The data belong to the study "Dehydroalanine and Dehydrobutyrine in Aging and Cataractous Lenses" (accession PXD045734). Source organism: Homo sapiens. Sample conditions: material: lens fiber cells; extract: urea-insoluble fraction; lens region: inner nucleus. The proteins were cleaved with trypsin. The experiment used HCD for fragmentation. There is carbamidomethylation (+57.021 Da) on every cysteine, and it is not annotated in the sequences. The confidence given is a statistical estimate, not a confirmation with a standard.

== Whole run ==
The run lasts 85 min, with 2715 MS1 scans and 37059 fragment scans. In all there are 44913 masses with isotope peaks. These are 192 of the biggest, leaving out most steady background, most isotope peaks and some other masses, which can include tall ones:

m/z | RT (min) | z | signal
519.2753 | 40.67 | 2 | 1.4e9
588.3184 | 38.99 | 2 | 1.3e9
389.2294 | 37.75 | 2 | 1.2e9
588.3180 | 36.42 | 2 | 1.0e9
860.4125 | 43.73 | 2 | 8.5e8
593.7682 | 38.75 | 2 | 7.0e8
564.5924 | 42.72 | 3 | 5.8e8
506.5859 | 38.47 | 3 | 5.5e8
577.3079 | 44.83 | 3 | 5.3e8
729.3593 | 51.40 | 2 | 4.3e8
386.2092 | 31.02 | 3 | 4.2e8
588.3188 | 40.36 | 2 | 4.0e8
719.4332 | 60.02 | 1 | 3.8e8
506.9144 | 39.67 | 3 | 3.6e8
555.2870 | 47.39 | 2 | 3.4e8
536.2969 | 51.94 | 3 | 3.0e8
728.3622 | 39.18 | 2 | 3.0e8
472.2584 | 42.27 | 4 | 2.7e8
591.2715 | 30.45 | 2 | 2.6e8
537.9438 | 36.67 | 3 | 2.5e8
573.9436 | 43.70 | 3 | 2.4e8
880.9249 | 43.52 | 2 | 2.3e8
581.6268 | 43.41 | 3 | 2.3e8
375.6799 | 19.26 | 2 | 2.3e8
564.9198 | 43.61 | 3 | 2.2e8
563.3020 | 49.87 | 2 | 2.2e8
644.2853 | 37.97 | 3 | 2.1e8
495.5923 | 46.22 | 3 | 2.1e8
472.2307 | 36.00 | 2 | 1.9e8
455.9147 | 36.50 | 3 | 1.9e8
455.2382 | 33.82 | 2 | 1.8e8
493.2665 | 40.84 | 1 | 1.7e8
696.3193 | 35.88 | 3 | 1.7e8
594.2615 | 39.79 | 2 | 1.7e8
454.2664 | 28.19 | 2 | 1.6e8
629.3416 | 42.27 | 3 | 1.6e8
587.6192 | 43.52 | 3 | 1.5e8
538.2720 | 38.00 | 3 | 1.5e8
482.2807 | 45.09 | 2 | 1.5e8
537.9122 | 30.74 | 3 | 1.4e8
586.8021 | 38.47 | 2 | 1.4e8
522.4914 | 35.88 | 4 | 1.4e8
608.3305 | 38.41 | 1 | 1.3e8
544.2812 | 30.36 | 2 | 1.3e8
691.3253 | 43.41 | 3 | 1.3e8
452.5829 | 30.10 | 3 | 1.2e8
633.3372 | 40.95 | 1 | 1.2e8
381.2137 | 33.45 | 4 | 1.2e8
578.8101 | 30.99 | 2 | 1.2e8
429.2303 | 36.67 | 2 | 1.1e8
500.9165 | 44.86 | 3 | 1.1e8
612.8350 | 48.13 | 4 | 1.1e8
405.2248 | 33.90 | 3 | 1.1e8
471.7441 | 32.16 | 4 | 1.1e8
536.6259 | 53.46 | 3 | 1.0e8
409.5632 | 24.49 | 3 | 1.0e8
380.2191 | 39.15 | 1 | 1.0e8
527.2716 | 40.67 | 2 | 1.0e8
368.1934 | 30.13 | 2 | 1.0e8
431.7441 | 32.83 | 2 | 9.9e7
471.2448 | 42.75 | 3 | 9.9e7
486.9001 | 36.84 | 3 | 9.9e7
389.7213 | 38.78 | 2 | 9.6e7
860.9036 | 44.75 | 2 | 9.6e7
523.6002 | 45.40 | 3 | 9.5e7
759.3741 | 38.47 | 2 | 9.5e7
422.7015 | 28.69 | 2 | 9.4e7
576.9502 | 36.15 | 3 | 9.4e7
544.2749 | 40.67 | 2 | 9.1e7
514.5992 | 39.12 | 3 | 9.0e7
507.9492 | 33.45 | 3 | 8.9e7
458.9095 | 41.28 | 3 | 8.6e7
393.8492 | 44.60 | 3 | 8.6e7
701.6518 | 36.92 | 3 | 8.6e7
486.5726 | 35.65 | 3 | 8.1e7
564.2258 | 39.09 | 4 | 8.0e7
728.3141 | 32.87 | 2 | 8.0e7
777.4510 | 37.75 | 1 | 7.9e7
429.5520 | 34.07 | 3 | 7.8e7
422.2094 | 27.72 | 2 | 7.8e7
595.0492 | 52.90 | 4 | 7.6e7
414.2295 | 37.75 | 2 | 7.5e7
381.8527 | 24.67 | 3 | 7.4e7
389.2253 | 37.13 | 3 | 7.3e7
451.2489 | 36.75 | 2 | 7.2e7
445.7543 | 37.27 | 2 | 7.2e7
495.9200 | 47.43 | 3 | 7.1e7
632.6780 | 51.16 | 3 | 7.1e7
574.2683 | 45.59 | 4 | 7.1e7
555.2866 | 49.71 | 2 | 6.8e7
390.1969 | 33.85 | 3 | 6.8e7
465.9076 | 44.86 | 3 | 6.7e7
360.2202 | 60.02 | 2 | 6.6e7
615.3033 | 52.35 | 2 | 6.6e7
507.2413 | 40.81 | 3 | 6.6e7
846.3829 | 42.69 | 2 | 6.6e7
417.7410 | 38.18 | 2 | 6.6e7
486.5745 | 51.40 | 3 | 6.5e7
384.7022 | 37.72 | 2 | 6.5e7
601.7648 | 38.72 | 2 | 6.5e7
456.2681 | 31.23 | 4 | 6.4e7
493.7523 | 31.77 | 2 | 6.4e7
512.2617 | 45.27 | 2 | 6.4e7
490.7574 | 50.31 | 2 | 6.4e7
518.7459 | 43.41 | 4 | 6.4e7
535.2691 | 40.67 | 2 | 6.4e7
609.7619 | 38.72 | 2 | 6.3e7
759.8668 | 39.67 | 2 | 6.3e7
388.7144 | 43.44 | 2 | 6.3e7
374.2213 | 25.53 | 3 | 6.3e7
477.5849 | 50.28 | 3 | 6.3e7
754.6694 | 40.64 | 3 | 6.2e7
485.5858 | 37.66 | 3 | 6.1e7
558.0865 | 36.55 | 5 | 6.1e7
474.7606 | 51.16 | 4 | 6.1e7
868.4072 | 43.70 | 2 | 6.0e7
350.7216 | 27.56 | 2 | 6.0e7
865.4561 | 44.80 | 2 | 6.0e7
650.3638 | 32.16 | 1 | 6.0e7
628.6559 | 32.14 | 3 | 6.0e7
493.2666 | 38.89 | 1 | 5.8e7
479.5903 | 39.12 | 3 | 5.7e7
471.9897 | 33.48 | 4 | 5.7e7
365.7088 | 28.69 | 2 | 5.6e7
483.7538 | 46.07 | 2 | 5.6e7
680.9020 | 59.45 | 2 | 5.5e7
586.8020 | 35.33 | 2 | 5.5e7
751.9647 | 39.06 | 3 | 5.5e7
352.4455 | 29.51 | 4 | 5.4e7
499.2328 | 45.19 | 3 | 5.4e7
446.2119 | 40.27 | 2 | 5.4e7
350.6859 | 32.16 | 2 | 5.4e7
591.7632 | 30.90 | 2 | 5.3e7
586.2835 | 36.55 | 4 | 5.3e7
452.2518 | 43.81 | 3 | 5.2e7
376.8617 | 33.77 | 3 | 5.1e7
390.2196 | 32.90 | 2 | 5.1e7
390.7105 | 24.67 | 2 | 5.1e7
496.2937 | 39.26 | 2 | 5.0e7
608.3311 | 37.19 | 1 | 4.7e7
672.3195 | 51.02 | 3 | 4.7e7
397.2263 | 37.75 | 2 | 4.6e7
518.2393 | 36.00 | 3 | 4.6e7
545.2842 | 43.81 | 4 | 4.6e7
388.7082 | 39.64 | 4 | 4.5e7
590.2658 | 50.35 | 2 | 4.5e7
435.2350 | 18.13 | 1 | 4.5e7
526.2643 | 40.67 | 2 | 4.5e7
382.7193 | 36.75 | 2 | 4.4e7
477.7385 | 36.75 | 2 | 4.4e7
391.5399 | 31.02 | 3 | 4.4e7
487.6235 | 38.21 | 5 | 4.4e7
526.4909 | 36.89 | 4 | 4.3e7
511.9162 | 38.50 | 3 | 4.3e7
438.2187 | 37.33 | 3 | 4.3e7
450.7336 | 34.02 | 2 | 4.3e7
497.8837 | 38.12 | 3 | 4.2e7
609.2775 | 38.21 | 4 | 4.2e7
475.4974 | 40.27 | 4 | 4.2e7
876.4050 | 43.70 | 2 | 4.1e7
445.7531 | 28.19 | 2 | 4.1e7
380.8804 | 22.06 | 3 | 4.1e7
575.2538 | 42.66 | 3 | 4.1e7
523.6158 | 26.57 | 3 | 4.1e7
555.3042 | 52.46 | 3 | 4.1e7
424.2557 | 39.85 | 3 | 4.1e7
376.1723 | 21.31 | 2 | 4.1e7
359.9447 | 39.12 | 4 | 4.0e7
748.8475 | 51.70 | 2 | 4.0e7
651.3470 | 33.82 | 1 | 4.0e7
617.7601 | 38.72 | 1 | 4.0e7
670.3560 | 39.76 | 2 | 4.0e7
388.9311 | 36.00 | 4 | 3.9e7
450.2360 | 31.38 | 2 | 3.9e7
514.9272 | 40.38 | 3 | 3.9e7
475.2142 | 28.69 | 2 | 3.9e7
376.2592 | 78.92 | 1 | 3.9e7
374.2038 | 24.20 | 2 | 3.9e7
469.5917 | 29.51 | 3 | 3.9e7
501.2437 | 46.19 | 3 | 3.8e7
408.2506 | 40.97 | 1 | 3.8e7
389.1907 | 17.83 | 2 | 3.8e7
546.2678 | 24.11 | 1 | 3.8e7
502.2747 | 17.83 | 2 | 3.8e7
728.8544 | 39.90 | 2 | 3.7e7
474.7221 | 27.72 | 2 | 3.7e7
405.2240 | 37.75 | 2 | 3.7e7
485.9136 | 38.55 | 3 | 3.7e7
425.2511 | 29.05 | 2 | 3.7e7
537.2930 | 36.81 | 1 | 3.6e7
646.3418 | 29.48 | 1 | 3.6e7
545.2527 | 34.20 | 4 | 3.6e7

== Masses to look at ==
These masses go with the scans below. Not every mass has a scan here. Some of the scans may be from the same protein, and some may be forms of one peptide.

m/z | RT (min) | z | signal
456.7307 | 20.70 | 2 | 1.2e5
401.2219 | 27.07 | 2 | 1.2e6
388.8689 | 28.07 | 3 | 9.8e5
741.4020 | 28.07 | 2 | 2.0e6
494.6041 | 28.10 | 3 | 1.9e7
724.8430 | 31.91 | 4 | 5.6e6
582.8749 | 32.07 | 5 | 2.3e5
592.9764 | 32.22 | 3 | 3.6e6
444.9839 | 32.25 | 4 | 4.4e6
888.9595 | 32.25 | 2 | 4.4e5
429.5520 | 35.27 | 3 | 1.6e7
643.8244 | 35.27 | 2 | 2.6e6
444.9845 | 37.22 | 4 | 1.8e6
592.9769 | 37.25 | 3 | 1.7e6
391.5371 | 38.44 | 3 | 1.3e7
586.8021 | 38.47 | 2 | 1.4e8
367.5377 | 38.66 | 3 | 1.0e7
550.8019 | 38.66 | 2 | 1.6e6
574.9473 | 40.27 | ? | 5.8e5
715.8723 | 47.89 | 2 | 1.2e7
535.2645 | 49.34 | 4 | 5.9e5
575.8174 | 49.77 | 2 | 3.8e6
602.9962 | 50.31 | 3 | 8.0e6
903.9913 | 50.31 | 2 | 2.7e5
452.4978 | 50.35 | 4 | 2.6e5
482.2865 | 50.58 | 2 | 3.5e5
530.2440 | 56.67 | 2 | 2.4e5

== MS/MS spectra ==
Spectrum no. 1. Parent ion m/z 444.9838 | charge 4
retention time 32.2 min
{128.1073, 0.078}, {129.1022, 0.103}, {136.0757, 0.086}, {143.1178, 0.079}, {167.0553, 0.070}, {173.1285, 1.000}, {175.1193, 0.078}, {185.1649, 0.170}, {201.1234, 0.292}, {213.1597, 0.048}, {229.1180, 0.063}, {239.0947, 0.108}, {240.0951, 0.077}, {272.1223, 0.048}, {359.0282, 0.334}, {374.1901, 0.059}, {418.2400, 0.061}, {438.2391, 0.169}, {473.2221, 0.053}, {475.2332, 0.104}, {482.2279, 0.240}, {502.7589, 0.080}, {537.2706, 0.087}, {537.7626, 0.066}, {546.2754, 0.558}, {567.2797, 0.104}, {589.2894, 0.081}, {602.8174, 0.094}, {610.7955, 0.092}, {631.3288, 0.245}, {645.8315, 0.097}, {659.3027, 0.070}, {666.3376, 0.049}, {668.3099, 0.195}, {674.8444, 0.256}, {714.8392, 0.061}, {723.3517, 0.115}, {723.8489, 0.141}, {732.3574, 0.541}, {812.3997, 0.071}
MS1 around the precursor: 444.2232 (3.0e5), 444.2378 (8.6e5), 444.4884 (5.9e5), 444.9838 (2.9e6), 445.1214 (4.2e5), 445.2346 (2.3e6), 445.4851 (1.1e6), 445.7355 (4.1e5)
Top hit: TVLDSGISEVRSDRDK
Match confidence: 0.99
Explained peaks: y1-H2O = 129.10, a2 = 173.13, VL-CO internal = 185.16, b2 = 201.12, VL internal = 213.16, LD internal = 229.12, y3 = 418.24, y7^2 = 438.24, y8^2 = 502.76, y9-H2O^2 = 537.27, y9-NH3^2 = 537.76, y9^2 = 546.28, y10^2 = 602.82, y11^2 = 631.33, y12-NH3^2 = 666.34, y12^2 = 674.84, y13-H2O^2 = 723.35, y13-NH3^2 = 723.85, y13^2 = 732.36

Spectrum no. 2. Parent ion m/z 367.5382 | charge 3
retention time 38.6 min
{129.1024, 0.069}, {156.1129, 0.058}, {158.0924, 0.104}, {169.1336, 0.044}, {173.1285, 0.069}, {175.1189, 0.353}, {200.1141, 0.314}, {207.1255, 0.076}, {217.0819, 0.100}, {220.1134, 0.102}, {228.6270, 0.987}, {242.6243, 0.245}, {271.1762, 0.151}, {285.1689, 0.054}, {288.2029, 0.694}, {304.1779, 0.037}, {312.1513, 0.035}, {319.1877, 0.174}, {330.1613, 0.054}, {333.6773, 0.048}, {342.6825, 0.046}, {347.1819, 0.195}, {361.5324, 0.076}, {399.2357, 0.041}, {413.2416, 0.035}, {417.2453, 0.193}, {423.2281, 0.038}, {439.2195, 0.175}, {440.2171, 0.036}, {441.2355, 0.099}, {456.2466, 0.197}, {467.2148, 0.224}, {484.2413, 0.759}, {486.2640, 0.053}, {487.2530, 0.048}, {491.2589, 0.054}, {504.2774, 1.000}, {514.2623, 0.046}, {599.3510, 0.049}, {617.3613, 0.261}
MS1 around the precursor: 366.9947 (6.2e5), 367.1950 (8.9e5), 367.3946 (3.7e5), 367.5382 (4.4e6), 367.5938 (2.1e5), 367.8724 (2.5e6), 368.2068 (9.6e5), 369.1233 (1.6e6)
Top hit: GTPDITVEIR
Match confidence: 0.85
Explained peaks: y1-NH3 = 158.09, y1 = 175.12, y2-NH3 = 271.18, y2 = 288.20, precursor-H2O^3 = 361.53, y3-H2O = 399.24, y3 = 417.25, a5 = 456.25, b5 = 484.24, y5-H2O = 599.35, y5 = 617.36

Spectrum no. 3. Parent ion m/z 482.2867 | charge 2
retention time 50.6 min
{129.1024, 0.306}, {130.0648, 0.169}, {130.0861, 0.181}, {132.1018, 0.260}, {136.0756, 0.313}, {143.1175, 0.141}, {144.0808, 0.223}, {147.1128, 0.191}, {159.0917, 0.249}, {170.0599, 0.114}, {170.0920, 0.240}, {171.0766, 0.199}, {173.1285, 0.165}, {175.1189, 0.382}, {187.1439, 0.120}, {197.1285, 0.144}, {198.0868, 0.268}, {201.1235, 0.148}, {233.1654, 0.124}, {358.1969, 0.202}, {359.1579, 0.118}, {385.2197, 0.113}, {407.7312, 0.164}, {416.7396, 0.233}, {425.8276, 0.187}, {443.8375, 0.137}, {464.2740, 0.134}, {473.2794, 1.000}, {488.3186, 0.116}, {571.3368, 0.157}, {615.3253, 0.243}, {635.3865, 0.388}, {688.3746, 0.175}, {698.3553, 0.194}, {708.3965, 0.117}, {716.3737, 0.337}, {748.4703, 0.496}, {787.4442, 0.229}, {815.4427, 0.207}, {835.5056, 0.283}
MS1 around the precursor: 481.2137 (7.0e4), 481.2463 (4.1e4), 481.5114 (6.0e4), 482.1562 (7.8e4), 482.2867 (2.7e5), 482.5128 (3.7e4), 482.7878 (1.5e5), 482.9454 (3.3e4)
Top hit: QSLFRTVL
Match confidence: 0.99
Explained peaks: y1 = 132.10, SL-CO internal = 173.13, b2-H2O = 198.09, SL internal = 201.12, b6-H2O^2 = 358.20, b7-H2O^2 = 407.73, b7^2 = 416.74, precursor-H2O^2 = 473.28, y4 = 488.32, b5-NH3 = 615.33, y5 = 635.39, b6-NH3 = 716.37, y6 = 748.47, b7-NH3 = 815.44, y7 = 835.51

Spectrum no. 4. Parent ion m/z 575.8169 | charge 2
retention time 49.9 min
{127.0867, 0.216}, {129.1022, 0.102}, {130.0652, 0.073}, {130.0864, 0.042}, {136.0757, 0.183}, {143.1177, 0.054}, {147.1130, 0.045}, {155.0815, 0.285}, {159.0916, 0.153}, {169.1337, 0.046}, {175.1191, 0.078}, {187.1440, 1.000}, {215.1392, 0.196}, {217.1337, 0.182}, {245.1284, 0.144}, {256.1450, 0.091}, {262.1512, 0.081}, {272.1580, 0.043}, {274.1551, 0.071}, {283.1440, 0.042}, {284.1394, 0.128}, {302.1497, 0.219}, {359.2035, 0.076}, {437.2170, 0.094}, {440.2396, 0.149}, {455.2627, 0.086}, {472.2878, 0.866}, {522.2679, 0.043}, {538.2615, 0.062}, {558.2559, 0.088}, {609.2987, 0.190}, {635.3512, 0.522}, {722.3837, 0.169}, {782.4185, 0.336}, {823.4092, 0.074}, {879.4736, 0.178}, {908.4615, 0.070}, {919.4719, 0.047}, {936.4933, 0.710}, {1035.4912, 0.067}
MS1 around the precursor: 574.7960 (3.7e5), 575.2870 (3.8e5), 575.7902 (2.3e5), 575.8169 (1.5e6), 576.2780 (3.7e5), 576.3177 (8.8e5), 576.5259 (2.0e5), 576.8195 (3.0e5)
Top hit: TLGPFYPSRL
Match confidence: 0.99
Explained peaks: GP-CO internal = 127.09, Imm-Y = 136.08, GP internal = 155.08, a2 = 187.14, b2 = 215.14, PF-CO internal = 217.13, PF internal = 245.13, b3 = 272.16, GPF internal = 302.15, y7^2 = 440.24, y4-NH3 = 455.26, y4 = 472.29, y5 = 635.35, y6 = 782.42, y7 = 879.47, y8-NH3 = 919.47, y8 = 936.49

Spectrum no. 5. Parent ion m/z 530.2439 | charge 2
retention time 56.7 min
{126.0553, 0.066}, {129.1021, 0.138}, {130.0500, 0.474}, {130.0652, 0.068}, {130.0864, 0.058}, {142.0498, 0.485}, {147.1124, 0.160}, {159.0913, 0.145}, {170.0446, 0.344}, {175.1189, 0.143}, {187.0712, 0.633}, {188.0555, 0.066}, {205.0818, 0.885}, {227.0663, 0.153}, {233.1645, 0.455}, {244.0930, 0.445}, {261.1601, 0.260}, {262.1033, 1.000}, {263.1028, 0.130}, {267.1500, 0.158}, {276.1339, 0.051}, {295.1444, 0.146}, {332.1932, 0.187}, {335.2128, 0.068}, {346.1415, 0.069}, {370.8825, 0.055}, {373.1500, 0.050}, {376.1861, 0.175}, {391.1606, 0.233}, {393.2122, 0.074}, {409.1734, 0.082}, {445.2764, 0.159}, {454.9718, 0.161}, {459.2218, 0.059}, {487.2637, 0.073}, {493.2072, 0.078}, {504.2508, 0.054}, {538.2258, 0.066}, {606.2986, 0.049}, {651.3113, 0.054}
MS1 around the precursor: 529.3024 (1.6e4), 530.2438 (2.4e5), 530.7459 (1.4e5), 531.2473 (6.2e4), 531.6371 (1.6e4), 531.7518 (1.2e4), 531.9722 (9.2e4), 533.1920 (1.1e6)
Top hit: LFDQFFGEG
Match confidence: 0.99
Explained peaks: y2-H2O = 187.07, y2 = 205.08, a2 = 233.16, y3-H2O = 244.09, b2 = 261.16, y3 = 262.10, FD internal = 263.10, FF-CO internal = 267.15, QF internal = 276.13, FF internal = 295.14, b3 = 376.19, y4-H2O = 391.16, y4 = 409.17, b4 = 504.25, y5-H2O = 538.23, b5 = 651.31

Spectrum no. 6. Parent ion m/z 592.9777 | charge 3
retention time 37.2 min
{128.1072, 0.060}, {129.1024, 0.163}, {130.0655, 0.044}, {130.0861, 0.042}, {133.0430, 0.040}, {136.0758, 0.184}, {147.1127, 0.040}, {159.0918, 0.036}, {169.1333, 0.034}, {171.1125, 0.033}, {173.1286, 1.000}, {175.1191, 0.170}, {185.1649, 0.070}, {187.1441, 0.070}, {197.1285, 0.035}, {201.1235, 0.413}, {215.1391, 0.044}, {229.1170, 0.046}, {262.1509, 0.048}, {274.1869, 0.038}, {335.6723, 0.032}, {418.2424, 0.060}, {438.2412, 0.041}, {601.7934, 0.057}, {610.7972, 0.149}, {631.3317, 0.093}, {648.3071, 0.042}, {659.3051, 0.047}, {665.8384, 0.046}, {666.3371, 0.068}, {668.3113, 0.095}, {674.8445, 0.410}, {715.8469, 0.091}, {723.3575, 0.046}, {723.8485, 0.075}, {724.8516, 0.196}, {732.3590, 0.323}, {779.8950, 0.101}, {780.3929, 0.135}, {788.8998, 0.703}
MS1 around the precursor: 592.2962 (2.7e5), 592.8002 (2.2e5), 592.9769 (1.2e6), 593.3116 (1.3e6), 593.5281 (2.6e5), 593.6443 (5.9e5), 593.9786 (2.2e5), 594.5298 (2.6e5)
The same neutral mass as scan 1, in a different charge state, but 5 min later. The peaks in common include that scan's b2, y3, y7^2, y11^2, y12^2 and y13^2.
Top hit: TVLDSGISEVRSDRDK
Match confidence: 0.90
Explained peaks: y1-H2O = 129.10, y1-NH3 = 130.09, y1 = 147.11, GI internal = 171.11, a2 = 173.13, b2 = 201.12, LD internal = 229.12, y3 = 418.24, y7^2 = 438.24, y11^2 = 631.33, y12-H2O^2 = 665.84, y12-NH3^2 = 666.34, y12^2 = 674.84, y13-H2O^2 = 723.36, y13-NH3^2 = 723.85, y13^2 = 732.36, y14-H2O^2 = 779.90, y14-NH3^2 = 780.39, y14^2 = 788.90

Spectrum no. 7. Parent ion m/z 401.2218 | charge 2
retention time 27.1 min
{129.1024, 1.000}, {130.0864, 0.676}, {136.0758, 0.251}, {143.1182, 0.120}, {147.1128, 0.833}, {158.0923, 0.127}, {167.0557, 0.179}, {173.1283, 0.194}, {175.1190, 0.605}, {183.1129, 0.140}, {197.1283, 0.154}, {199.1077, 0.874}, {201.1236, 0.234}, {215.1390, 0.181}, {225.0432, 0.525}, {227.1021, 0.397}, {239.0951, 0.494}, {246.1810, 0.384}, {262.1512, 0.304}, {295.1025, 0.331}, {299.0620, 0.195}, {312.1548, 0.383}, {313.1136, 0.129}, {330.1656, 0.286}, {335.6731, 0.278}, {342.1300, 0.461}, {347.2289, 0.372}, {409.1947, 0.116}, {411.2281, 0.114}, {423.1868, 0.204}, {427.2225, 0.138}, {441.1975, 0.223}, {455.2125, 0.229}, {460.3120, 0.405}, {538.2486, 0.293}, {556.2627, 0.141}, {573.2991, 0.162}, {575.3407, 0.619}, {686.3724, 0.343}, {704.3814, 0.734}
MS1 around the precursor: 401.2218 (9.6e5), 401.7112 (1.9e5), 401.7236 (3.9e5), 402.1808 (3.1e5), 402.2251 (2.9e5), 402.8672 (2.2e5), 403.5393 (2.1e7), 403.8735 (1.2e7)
Top hit: PEDLTVK
Match confidence: 0.99
Explained peaks: y1-H2O = 129.10, y1-NH3 = 130.09, y1 = 147.11, TV-CO internal = 173.13, TV-H2O internal = 183.11, LT-H2O internal = 197.13, a2 = 199.11, TV internal = 201.12, LT internal = 215.14, b2 = 227.10, y2 = 246.18, DLT-H2O internal = 312.15, DLT internal = 330.17, b3 = 342.13, y3 = 347.23, b4 = 455.21, y4 = 460.31, b5-H2O = 538.25, b5 = 556.26, y5 = 575.34, y6-H2O = 686.37, y6 = 704.38

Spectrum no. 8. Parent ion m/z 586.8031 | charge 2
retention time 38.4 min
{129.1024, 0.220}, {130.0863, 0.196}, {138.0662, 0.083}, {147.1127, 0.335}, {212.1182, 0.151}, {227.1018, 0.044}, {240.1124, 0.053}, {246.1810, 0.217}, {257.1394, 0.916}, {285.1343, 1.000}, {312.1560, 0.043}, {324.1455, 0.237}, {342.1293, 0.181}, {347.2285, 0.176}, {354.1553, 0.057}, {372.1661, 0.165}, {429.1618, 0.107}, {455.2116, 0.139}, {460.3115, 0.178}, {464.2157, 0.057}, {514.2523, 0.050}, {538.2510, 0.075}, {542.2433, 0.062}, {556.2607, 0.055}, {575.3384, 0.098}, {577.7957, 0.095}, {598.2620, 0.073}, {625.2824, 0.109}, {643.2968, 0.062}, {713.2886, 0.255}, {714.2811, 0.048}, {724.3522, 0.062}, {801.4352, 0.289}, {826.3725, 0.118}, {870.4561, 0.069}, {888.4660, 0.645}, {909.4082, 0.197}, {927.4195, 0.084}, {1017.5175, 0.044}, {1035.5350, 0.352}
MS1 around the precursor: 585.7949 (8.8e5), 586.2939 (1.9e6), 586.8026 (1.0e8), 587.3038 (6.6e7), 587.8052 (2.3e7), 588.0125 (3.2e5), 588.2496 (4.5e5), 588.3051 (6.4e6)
Compared with scan 7, the neutral mass is about 371.16 Da heavier. Shared peaks include that scan's y1, y2, y3, y4 and y5. Shifted by that mass: scan 7's b2 to 598.26 (b5 here), b3 to 713.29 (b6 here), b4 to 826.37 (b7 here), b5 to 927.42 (b8 here).
Top hit: HFSPEDLTVK
Match confidence: 0.99
Explained peaks: y1-H2O = 129.10, y1-NH3 = 130.09, y1 = 147.11, PE internal = 227.10, y2 = 246.18, a2 = 257.14, b2 = 285.13, PED internal = 342.13, y3 = 347.23, b3-H2O = 354.16, b3 = 372.17, SPED internal = 429.16, b8-H2O^2 = 455.21, y4 = 460.31, b8^2 = 464.22, PEDLT internal = 556.26, y5 = 575.34, precursor-H2O^2 = 577.80, b5 = 598.26, b6 = 713.29, y7 = 801.44, b7 = 826.37, y8-H2O = 870.46, y8 = 888.47, b8-H2O = 909.41, b8 = 927.42, y9-H2O = 1017.52, y9 = 1035.54

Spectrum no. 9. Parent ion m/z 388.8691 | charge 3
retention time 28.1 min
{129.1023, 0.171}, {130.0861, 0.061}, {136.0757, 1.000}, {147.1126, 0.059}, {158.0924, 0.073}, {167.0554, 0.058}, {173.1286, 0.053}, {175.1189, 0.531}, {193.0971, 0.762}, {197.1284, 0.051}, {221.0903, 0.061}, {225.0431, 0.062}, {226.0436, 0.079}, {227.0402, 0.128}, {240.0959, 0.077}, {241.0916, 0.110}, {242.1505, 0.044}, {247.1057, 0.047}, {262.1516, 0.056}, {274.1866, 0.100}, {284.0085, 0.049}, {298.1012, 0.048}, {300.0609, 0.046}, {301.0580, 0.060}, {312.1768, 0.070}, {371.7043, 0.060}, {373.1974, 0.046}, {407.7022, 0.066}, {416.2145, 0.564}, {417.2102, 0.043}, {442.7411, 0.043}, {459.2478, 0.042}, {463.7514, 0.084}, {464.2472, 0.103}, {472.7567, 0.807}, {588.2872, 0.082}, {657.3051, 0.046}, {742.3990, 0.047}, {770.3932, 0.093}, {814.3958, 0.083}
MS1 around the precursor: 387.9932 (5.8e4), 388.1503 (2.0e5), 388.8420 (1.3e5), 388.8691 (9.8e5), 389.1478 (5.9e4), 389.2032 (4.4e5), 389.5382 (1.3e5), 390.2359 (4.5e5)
Top hit: GYISREFHR
Match confidence: 0.99
Explained peaks: Imm-Y = 136.08, y1-NH3 = 158.09, y1 = 175.12, a2 = 193.10, b2 = 221.09, y2 = 312.18, y6-NH3^2 = 407.70, y6^2 = 416.21, y3 = 459.25, y7-H2O^2 = 463.75, y7-NH3^2 = 464.25, y7^2 = 472.76, y4 = 588.29, y6-NH3 = 814.40

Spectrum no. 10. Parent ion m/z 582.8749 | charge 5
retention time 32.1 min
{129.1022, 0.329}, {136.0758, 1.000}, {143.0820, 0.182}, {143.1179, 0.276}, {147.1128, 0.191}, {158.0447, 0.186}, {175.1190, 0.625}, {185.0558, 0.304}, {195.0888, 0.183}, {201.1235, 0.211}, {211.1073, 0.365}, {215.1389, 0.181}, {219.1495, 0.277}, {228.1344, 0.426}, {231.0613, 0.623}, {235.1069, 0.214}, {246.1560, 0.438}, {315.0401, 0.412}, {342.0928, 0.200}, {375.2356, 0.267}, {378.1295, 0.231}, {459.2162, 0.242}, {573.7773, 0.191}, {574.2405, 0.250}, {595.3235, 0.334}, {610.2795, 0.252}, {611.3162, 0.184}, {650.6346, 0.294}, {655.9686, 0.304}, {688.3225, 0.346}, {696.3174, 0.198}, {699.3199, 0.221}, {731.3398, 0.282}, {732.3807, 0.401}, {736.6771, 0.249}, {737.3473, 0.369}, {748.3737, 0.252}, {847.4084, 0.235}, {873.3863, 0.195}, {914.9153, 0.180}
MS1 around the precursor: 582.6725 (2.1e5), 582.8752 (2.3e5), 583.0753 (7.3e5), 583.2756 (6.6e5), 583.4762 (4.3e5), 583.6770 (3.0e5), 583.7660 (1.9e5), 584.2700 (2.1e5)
Top hit: VQDDFVEIHGKH(ox)NERQDDHGYISR
Match confidence: 0.15
Could also be: VQDDFVEIH(ox)GKHNERQDDHGYISR - 0.15
Too few site-determining ions to place the modification firmly.
Explained peaks (best match): Imm-Y = 136.08, y1 = 175.12, b2-NH3 = 211.11, b2 = 228.13, y3 = 375.24, DDF internal = 378.13, y11^3 = 459.22, y5 = 595.32, y11^2 = 688.32, y6 = 732.38, y7 = 847.41

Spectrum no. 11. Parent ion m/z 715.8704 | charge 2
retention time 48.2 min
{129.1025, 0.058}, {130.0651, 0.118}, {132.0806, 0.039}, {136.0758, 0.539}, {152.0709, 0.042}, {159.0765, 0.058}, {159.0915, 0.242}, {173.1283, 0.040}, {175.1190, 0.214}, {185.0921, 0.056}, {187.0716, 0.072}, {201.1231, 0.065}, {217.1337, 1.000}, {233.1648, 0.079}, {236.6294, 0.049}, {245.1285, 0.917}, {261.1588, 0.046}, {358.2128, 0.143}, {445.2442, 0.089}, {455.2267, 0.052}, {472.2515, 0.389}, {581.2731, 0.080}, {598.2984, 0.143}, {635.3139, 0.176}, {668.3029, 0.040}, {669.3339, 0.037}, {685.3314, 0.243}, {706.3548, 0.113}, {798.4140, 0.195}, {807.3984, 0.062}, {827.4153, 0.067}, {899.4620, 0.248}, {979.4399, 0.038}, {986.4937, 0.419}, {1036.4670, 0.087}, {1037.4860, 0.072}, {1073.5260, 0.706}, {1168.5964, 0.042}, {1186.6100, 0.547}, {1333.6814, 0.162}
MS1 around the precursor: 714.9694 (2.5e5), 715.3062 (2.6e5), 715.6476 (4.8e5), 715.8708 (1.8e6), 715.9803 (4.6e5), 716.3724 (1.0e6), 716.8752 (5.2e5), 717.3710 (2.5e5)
Top hit: PFLSSTISPYYR
Match confidence: 0.99
Explained peaks: Imm-Y = 136.08, LS-CO internal = 173.13, y1 = 175.12, SP internal = 185.09, LS internal = 201.12, a2 = 217.13, FL-CO internal = 233.16, b2 = 245.13, FL internal = 261.16, b3 = 358.21, b4 = 445.24, y4-NH3 = 581.27, y4 = 598.30, y5-NH3 = 668.30, y5 = 685.33, y6 = 798.41, y7 = 899.46, y8 = 986.49, y9 = 1073.53, y10-H2O = 1168.60, y10 = 1186.61, y11 = 1333.68

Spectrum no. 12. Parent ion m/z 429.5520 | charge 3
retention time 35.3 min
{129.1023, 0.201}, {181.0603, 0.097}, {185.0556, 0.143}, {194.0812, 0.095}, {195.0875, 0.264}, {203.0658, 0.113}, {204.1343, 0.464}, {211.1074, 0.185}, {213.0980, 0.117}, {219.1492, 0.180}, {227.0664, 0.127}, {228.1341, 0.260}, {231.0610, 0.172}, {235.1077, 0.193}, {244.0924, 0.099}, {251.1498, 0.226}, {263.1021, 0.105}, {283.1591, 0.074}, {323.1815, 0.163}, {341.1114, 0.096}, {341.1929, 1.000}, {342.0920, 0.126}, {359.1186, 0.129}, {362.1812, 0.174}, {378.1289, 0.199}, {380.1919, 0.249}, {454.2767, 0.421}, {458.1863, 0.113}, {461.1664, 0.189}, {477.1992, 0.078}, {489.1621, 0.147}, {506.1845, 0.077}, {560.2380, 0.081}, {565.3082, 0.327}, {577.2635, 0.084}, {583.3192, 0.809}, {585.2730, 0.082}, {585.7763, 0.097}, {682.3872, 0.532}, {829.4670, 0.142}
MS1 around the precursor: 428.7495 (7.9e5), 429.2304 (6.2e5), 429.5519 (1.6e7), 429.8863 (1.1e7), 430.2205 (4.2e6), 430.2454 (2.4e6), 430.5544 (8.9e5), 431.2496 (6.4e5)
Top hit: VQDDFVEIHGK
Match confidence: 0.99
Explained peaks: y1-H2O = 129.10, HG internal = 195.09, DD-CO internal = 203.07, y2 = 204.13, b2-NH3 = 211.11, b2 = 228.13, DD internal = 231.06, DF-CO internal = 235.11, QD internal = 244.09, IH internal = 251.15, DF internal = 263.10, y5-H2O^2 = 283.16, y3-H2O = 323.18, y3 = 341.19, QDD internal = 359.12, EIH-H2O internal = 362.18, DDF internal = 378.13, EIH internal = 380.19, y4 = 454.28, b4 = 458.19, DDFV internal = 477.20, QDDF internal = 506.18, y5-H2O = 565.31, y5 = 583.32, y10-NH3^2 = 585.78, y6 = 682.39

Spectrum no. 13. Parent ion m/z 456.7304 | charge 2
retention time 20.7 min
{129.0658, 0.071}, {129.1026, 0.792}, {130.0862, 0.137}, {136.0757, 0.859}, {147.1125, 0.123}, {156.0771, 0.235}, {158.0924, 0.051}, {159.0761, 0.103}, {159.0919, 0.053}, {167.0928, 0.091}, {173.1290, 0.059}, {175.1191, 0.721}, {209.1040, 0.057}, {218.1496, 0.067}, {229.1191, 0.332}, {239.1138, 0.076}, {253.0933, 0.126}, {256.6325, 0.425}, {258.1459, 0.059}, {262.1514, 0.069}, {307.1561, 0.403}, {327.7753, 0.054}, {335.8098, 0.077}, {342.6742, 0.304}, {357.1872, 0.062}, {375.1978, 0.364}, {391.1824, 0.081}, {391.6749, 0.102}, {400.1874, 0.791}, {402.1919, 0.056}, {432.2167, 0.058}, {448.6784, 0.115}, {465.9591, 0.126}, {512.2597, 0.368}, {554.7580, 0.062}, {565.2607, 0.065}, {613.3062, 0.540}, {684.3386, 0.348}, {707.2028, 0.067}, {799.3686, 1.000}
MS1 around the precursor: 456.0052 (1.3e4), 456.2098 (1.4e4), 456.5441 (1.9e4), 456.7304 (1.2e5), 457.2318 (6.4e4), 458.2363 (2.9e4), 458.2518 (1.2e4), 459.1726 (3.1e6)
Top hit: LDATHAER
Match confidence: 0.99
Explained peaks: y1-NH3 = 158.09, y1 = 175.12, HA internal = 209.10, b2 = 229.12, TH internal = 239.11, y4^2 = 256.63, y5^2 = 307.16, y6^2 = 342.67, y3-H2O = 357.19, y3 = 375.20, y7-H2O^2 = 391.18, y7-NH3^2 = 391.67, y7^2 = 400.19, y4 = 512.26, y5 = 613.31, y6 = 684.34, y7 = 799.37

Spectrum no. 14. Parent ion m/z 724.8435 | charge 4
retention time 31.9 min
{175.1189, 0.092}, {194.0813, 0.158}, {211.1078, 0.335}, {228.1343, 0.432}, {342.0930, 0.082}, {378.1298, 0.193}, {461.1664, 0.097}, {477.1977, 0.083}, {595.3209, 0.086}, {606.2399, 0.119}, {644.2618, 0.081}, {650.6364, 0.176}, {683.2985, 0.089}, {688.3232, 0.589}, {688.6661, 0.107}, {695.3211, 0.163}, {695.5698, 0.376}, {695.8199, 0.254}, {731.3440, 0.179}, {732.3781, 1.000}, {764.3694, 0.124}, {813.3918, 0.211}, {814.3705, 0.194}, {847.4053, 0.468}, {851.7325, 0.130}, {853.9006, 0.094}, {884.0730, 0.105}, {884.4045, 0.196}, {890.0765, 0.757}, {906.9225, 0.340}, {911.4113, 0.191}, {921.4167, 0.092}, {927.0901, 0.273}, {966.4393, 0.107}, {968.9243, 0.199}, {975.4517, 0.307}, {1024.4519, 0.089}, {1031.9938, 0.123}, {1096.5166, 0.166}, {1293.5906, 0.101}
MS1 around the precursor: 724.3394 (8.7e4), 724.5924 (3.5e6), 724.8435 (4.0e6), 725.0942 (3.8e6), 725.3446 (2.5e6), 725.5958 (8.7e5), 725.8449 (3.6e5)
Top hit: VQDDFVEIHGKHN(deam)ERQDDHGYISR as its M+1 isotope
Match confidence: 0.90
Explained peaks: y1 = 175.12, b2-NH3 = 211.11, b2 = 228.13, DDF internal = 378.13, DDFV internal = 477.20, y5 = 595.32, y16^3 = 650.64, y11^2 = 688.32, y18^3 = 731.34, y6 = 732.38, y19^3 = 764.37, y20^3 = 813.39, y13^2 = 814.37, y7 = 847.41, y21^3 = 851.73, y22^3 = 890.08, y15^2 = 906.92, y16-H2O^2 = 966.44, y16^2 = 975.45, y17^2 = 1031.99, y18^2 = 1096.52

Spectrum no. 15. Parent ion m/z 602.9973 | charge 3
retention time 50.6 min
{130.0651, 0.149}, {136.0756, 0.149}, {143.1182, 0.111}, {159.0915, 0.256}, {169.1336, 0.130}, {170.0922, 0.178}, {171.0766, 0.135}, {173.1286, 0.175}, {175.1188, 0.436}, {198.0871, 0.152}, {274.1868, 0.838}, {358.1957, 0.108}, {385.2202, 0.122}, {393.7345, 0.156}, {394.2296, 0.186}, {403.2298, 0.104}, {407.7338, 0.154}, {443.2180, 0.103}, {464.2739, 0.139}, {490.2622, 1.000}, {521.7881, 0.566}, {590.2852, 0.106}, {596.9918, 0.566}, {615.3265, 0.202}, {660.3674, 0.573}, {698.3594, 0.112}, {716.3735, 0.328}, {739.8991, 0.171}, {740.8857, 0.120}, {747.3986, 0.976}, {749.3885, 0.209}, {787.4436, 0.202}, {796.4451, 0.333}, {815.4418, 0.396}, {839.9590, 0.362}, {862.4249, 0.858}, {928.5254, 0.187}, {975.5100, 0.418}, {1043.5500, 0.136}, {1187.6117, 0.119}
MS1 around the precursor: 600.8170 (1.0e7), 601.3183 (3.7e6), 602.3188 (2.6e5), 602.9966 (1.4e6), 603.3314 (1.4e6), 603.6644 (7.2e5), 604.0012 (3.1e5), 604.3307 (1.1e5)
Top hit: QSLFRTVLDSGISEVR
Match confidence: 0.99
Explained peaks: y1 = 175.12, b2-H2O = 198.09, y2 = 274.19, b6-H2O^2 = 358.20, y3-H2O = 385.22, y3 = 403.23, b7-H2O^2 = 407.73, b8-H2O^2 = 464.27, y4 = 490.26, b9-H2O^2 = 521.79, precursor-H2O^3 = 596.99, b5-NH3 = 615.33, y6 = 660.37, b6-NH3 = 716.37, y13^2 = 739.90, y7 = 747.40, y14-H2O^2 = 787.44, y14^2 = 796.45, b7-NH3 = 815.44, y15^2 = 839.96, y8 = 862.42, b8-NH3 = 928.53, y9 = 975.51, b9-NH3 = 1043.55, b11-NH3 = 1187.61

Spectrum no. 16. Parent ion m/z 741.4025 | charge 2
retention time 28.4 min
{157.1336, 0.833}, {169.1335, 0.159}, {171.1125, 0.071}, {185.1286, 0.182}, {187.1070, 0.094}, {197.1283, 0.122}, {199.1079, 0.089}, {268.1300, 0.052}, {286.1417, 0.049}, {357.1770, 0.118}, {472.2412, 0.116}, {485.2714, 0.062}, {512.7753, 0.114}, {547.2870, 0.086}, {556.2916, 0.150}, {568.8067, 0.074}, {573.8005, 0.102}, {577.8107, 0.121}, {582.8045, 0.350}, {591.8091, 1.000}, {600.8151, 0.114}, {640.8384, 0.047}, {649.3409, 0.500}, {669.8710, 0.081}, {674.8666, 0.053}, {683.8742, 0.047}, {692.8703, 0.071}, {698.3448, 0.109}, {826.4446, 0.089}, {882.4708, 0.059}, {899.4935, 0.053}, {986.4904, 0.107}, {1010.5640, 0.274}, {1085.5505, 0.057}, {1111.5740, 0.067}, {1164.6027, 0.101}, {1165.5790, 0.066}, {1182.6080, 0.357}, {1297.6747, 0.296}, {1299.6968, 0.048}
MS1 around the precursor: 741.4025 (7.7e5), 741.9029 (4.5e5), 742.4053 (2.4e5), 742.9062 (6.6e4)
Top hit: AIPVSREEKPTSAP
Match confidence: 0.85
Explained peaks: a2 = 157.13, PV-CO internal = 169.13, PT-CO internal = 171.11, b2 = 185.13, y2 = 187.11, PV internal = 197.13, PT internal = 199.11, PTS-H2O internal = 268.13, PTS internal = 286.14, y4-H2O = 357.18, y5 = 472.24, y11-H2O^2 = 591.81, y11^2 = 600.82, y12^2 = 649.34, b13-H2O^2 = 674.87, b13^2 = 683.87, PVSREE internal = 698.34, b8 = 882.47, b9 = 1010.56, y11-H2O = 1182.61, y12 = 1297.67

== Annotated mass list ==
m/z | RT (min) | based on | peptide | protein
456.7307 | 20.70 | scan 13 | LDATHAER | CRYAA
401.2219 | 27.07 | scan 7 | PEDLTVK | CRYAA (or a close relative)
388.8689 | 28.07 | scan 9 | GYISREFHR | CRYAA
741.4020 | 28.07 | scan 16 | AIPVSREEKPTSAP | CRYAA
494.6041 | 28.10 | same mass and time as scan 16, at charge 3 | AIPVSREEKPTSAP | CRYAA
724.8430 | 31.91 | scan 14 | VQDDFVEIHGKHN(deam)ERQDDHGYISR as its M+1 isotope | CRYAA
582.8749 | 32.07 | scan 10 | VQDDFVEIHGKH(ox)NERQDDHGYISR (only a guess) | CRYAA, if the peptide is right
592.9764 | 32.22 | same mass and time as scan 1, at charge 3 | TVLDSGISEVRSDRDK | CRYAA
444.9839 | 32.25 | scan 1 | TVLDSGISEVRSDRDK | CRYAA
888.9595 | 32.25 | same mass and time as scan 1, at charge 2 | TVLDSGISEVRSDRDK | CRYAA
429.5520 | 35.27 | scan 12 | VQDDFVEIHGK | CRYAA
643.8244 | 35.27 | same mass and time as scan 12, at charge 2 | VQDDFVEIHGK | CRYAA
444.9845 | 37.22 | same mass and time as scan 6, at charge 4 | TVLDSGISEVRSDRDK | CRYAA
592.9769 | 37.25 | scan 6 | TVLDSGISEVRSDRDK | CRYAA
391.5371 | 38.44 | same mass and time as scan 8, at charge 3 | HFSPEDLTVK | CRYAA
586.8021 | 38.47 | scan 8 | HFSPEDLTVK | CRYAA
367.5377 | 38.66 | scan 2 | GTPDITVEIR | AGL
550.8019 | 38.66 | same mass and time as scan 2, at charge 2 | GTPDITVEIR | AGL
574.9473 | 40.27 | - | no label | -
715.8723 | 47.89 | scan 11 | PFLSSTISPYYR | CRYAA
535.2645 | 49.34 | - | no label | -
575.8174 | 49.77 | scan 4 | TLGPFYPSRL | CRYAA
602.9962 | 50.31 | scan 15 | QSLFRTVLDSGISEVR | CRYAA
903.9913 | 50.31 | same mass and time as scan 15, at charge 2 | QSLFRTVLDSGISEVR | CRYAA
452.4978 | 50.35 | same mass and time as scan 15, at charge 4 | QSLFRTVLDSGISEVR | CRYAA
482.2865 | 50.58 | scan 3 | QSLFRTVL | CRYAA
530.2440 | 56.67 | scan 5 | LFDQFFGEG | CRYAA

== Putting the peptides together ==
- Scans 1, 3, 4, 5, 6, 7, 8, 9, 11, 12, 13, 14, 15 and 16: 13 peptides of Alpha-crystallin A chain (CRYAA, P02489). These scans cover residues 13-30, 38-70, 79-116 and 150-171 of its 173 residues. 1 of the peptides could also come from a close relative. Scan 10 may belong here too.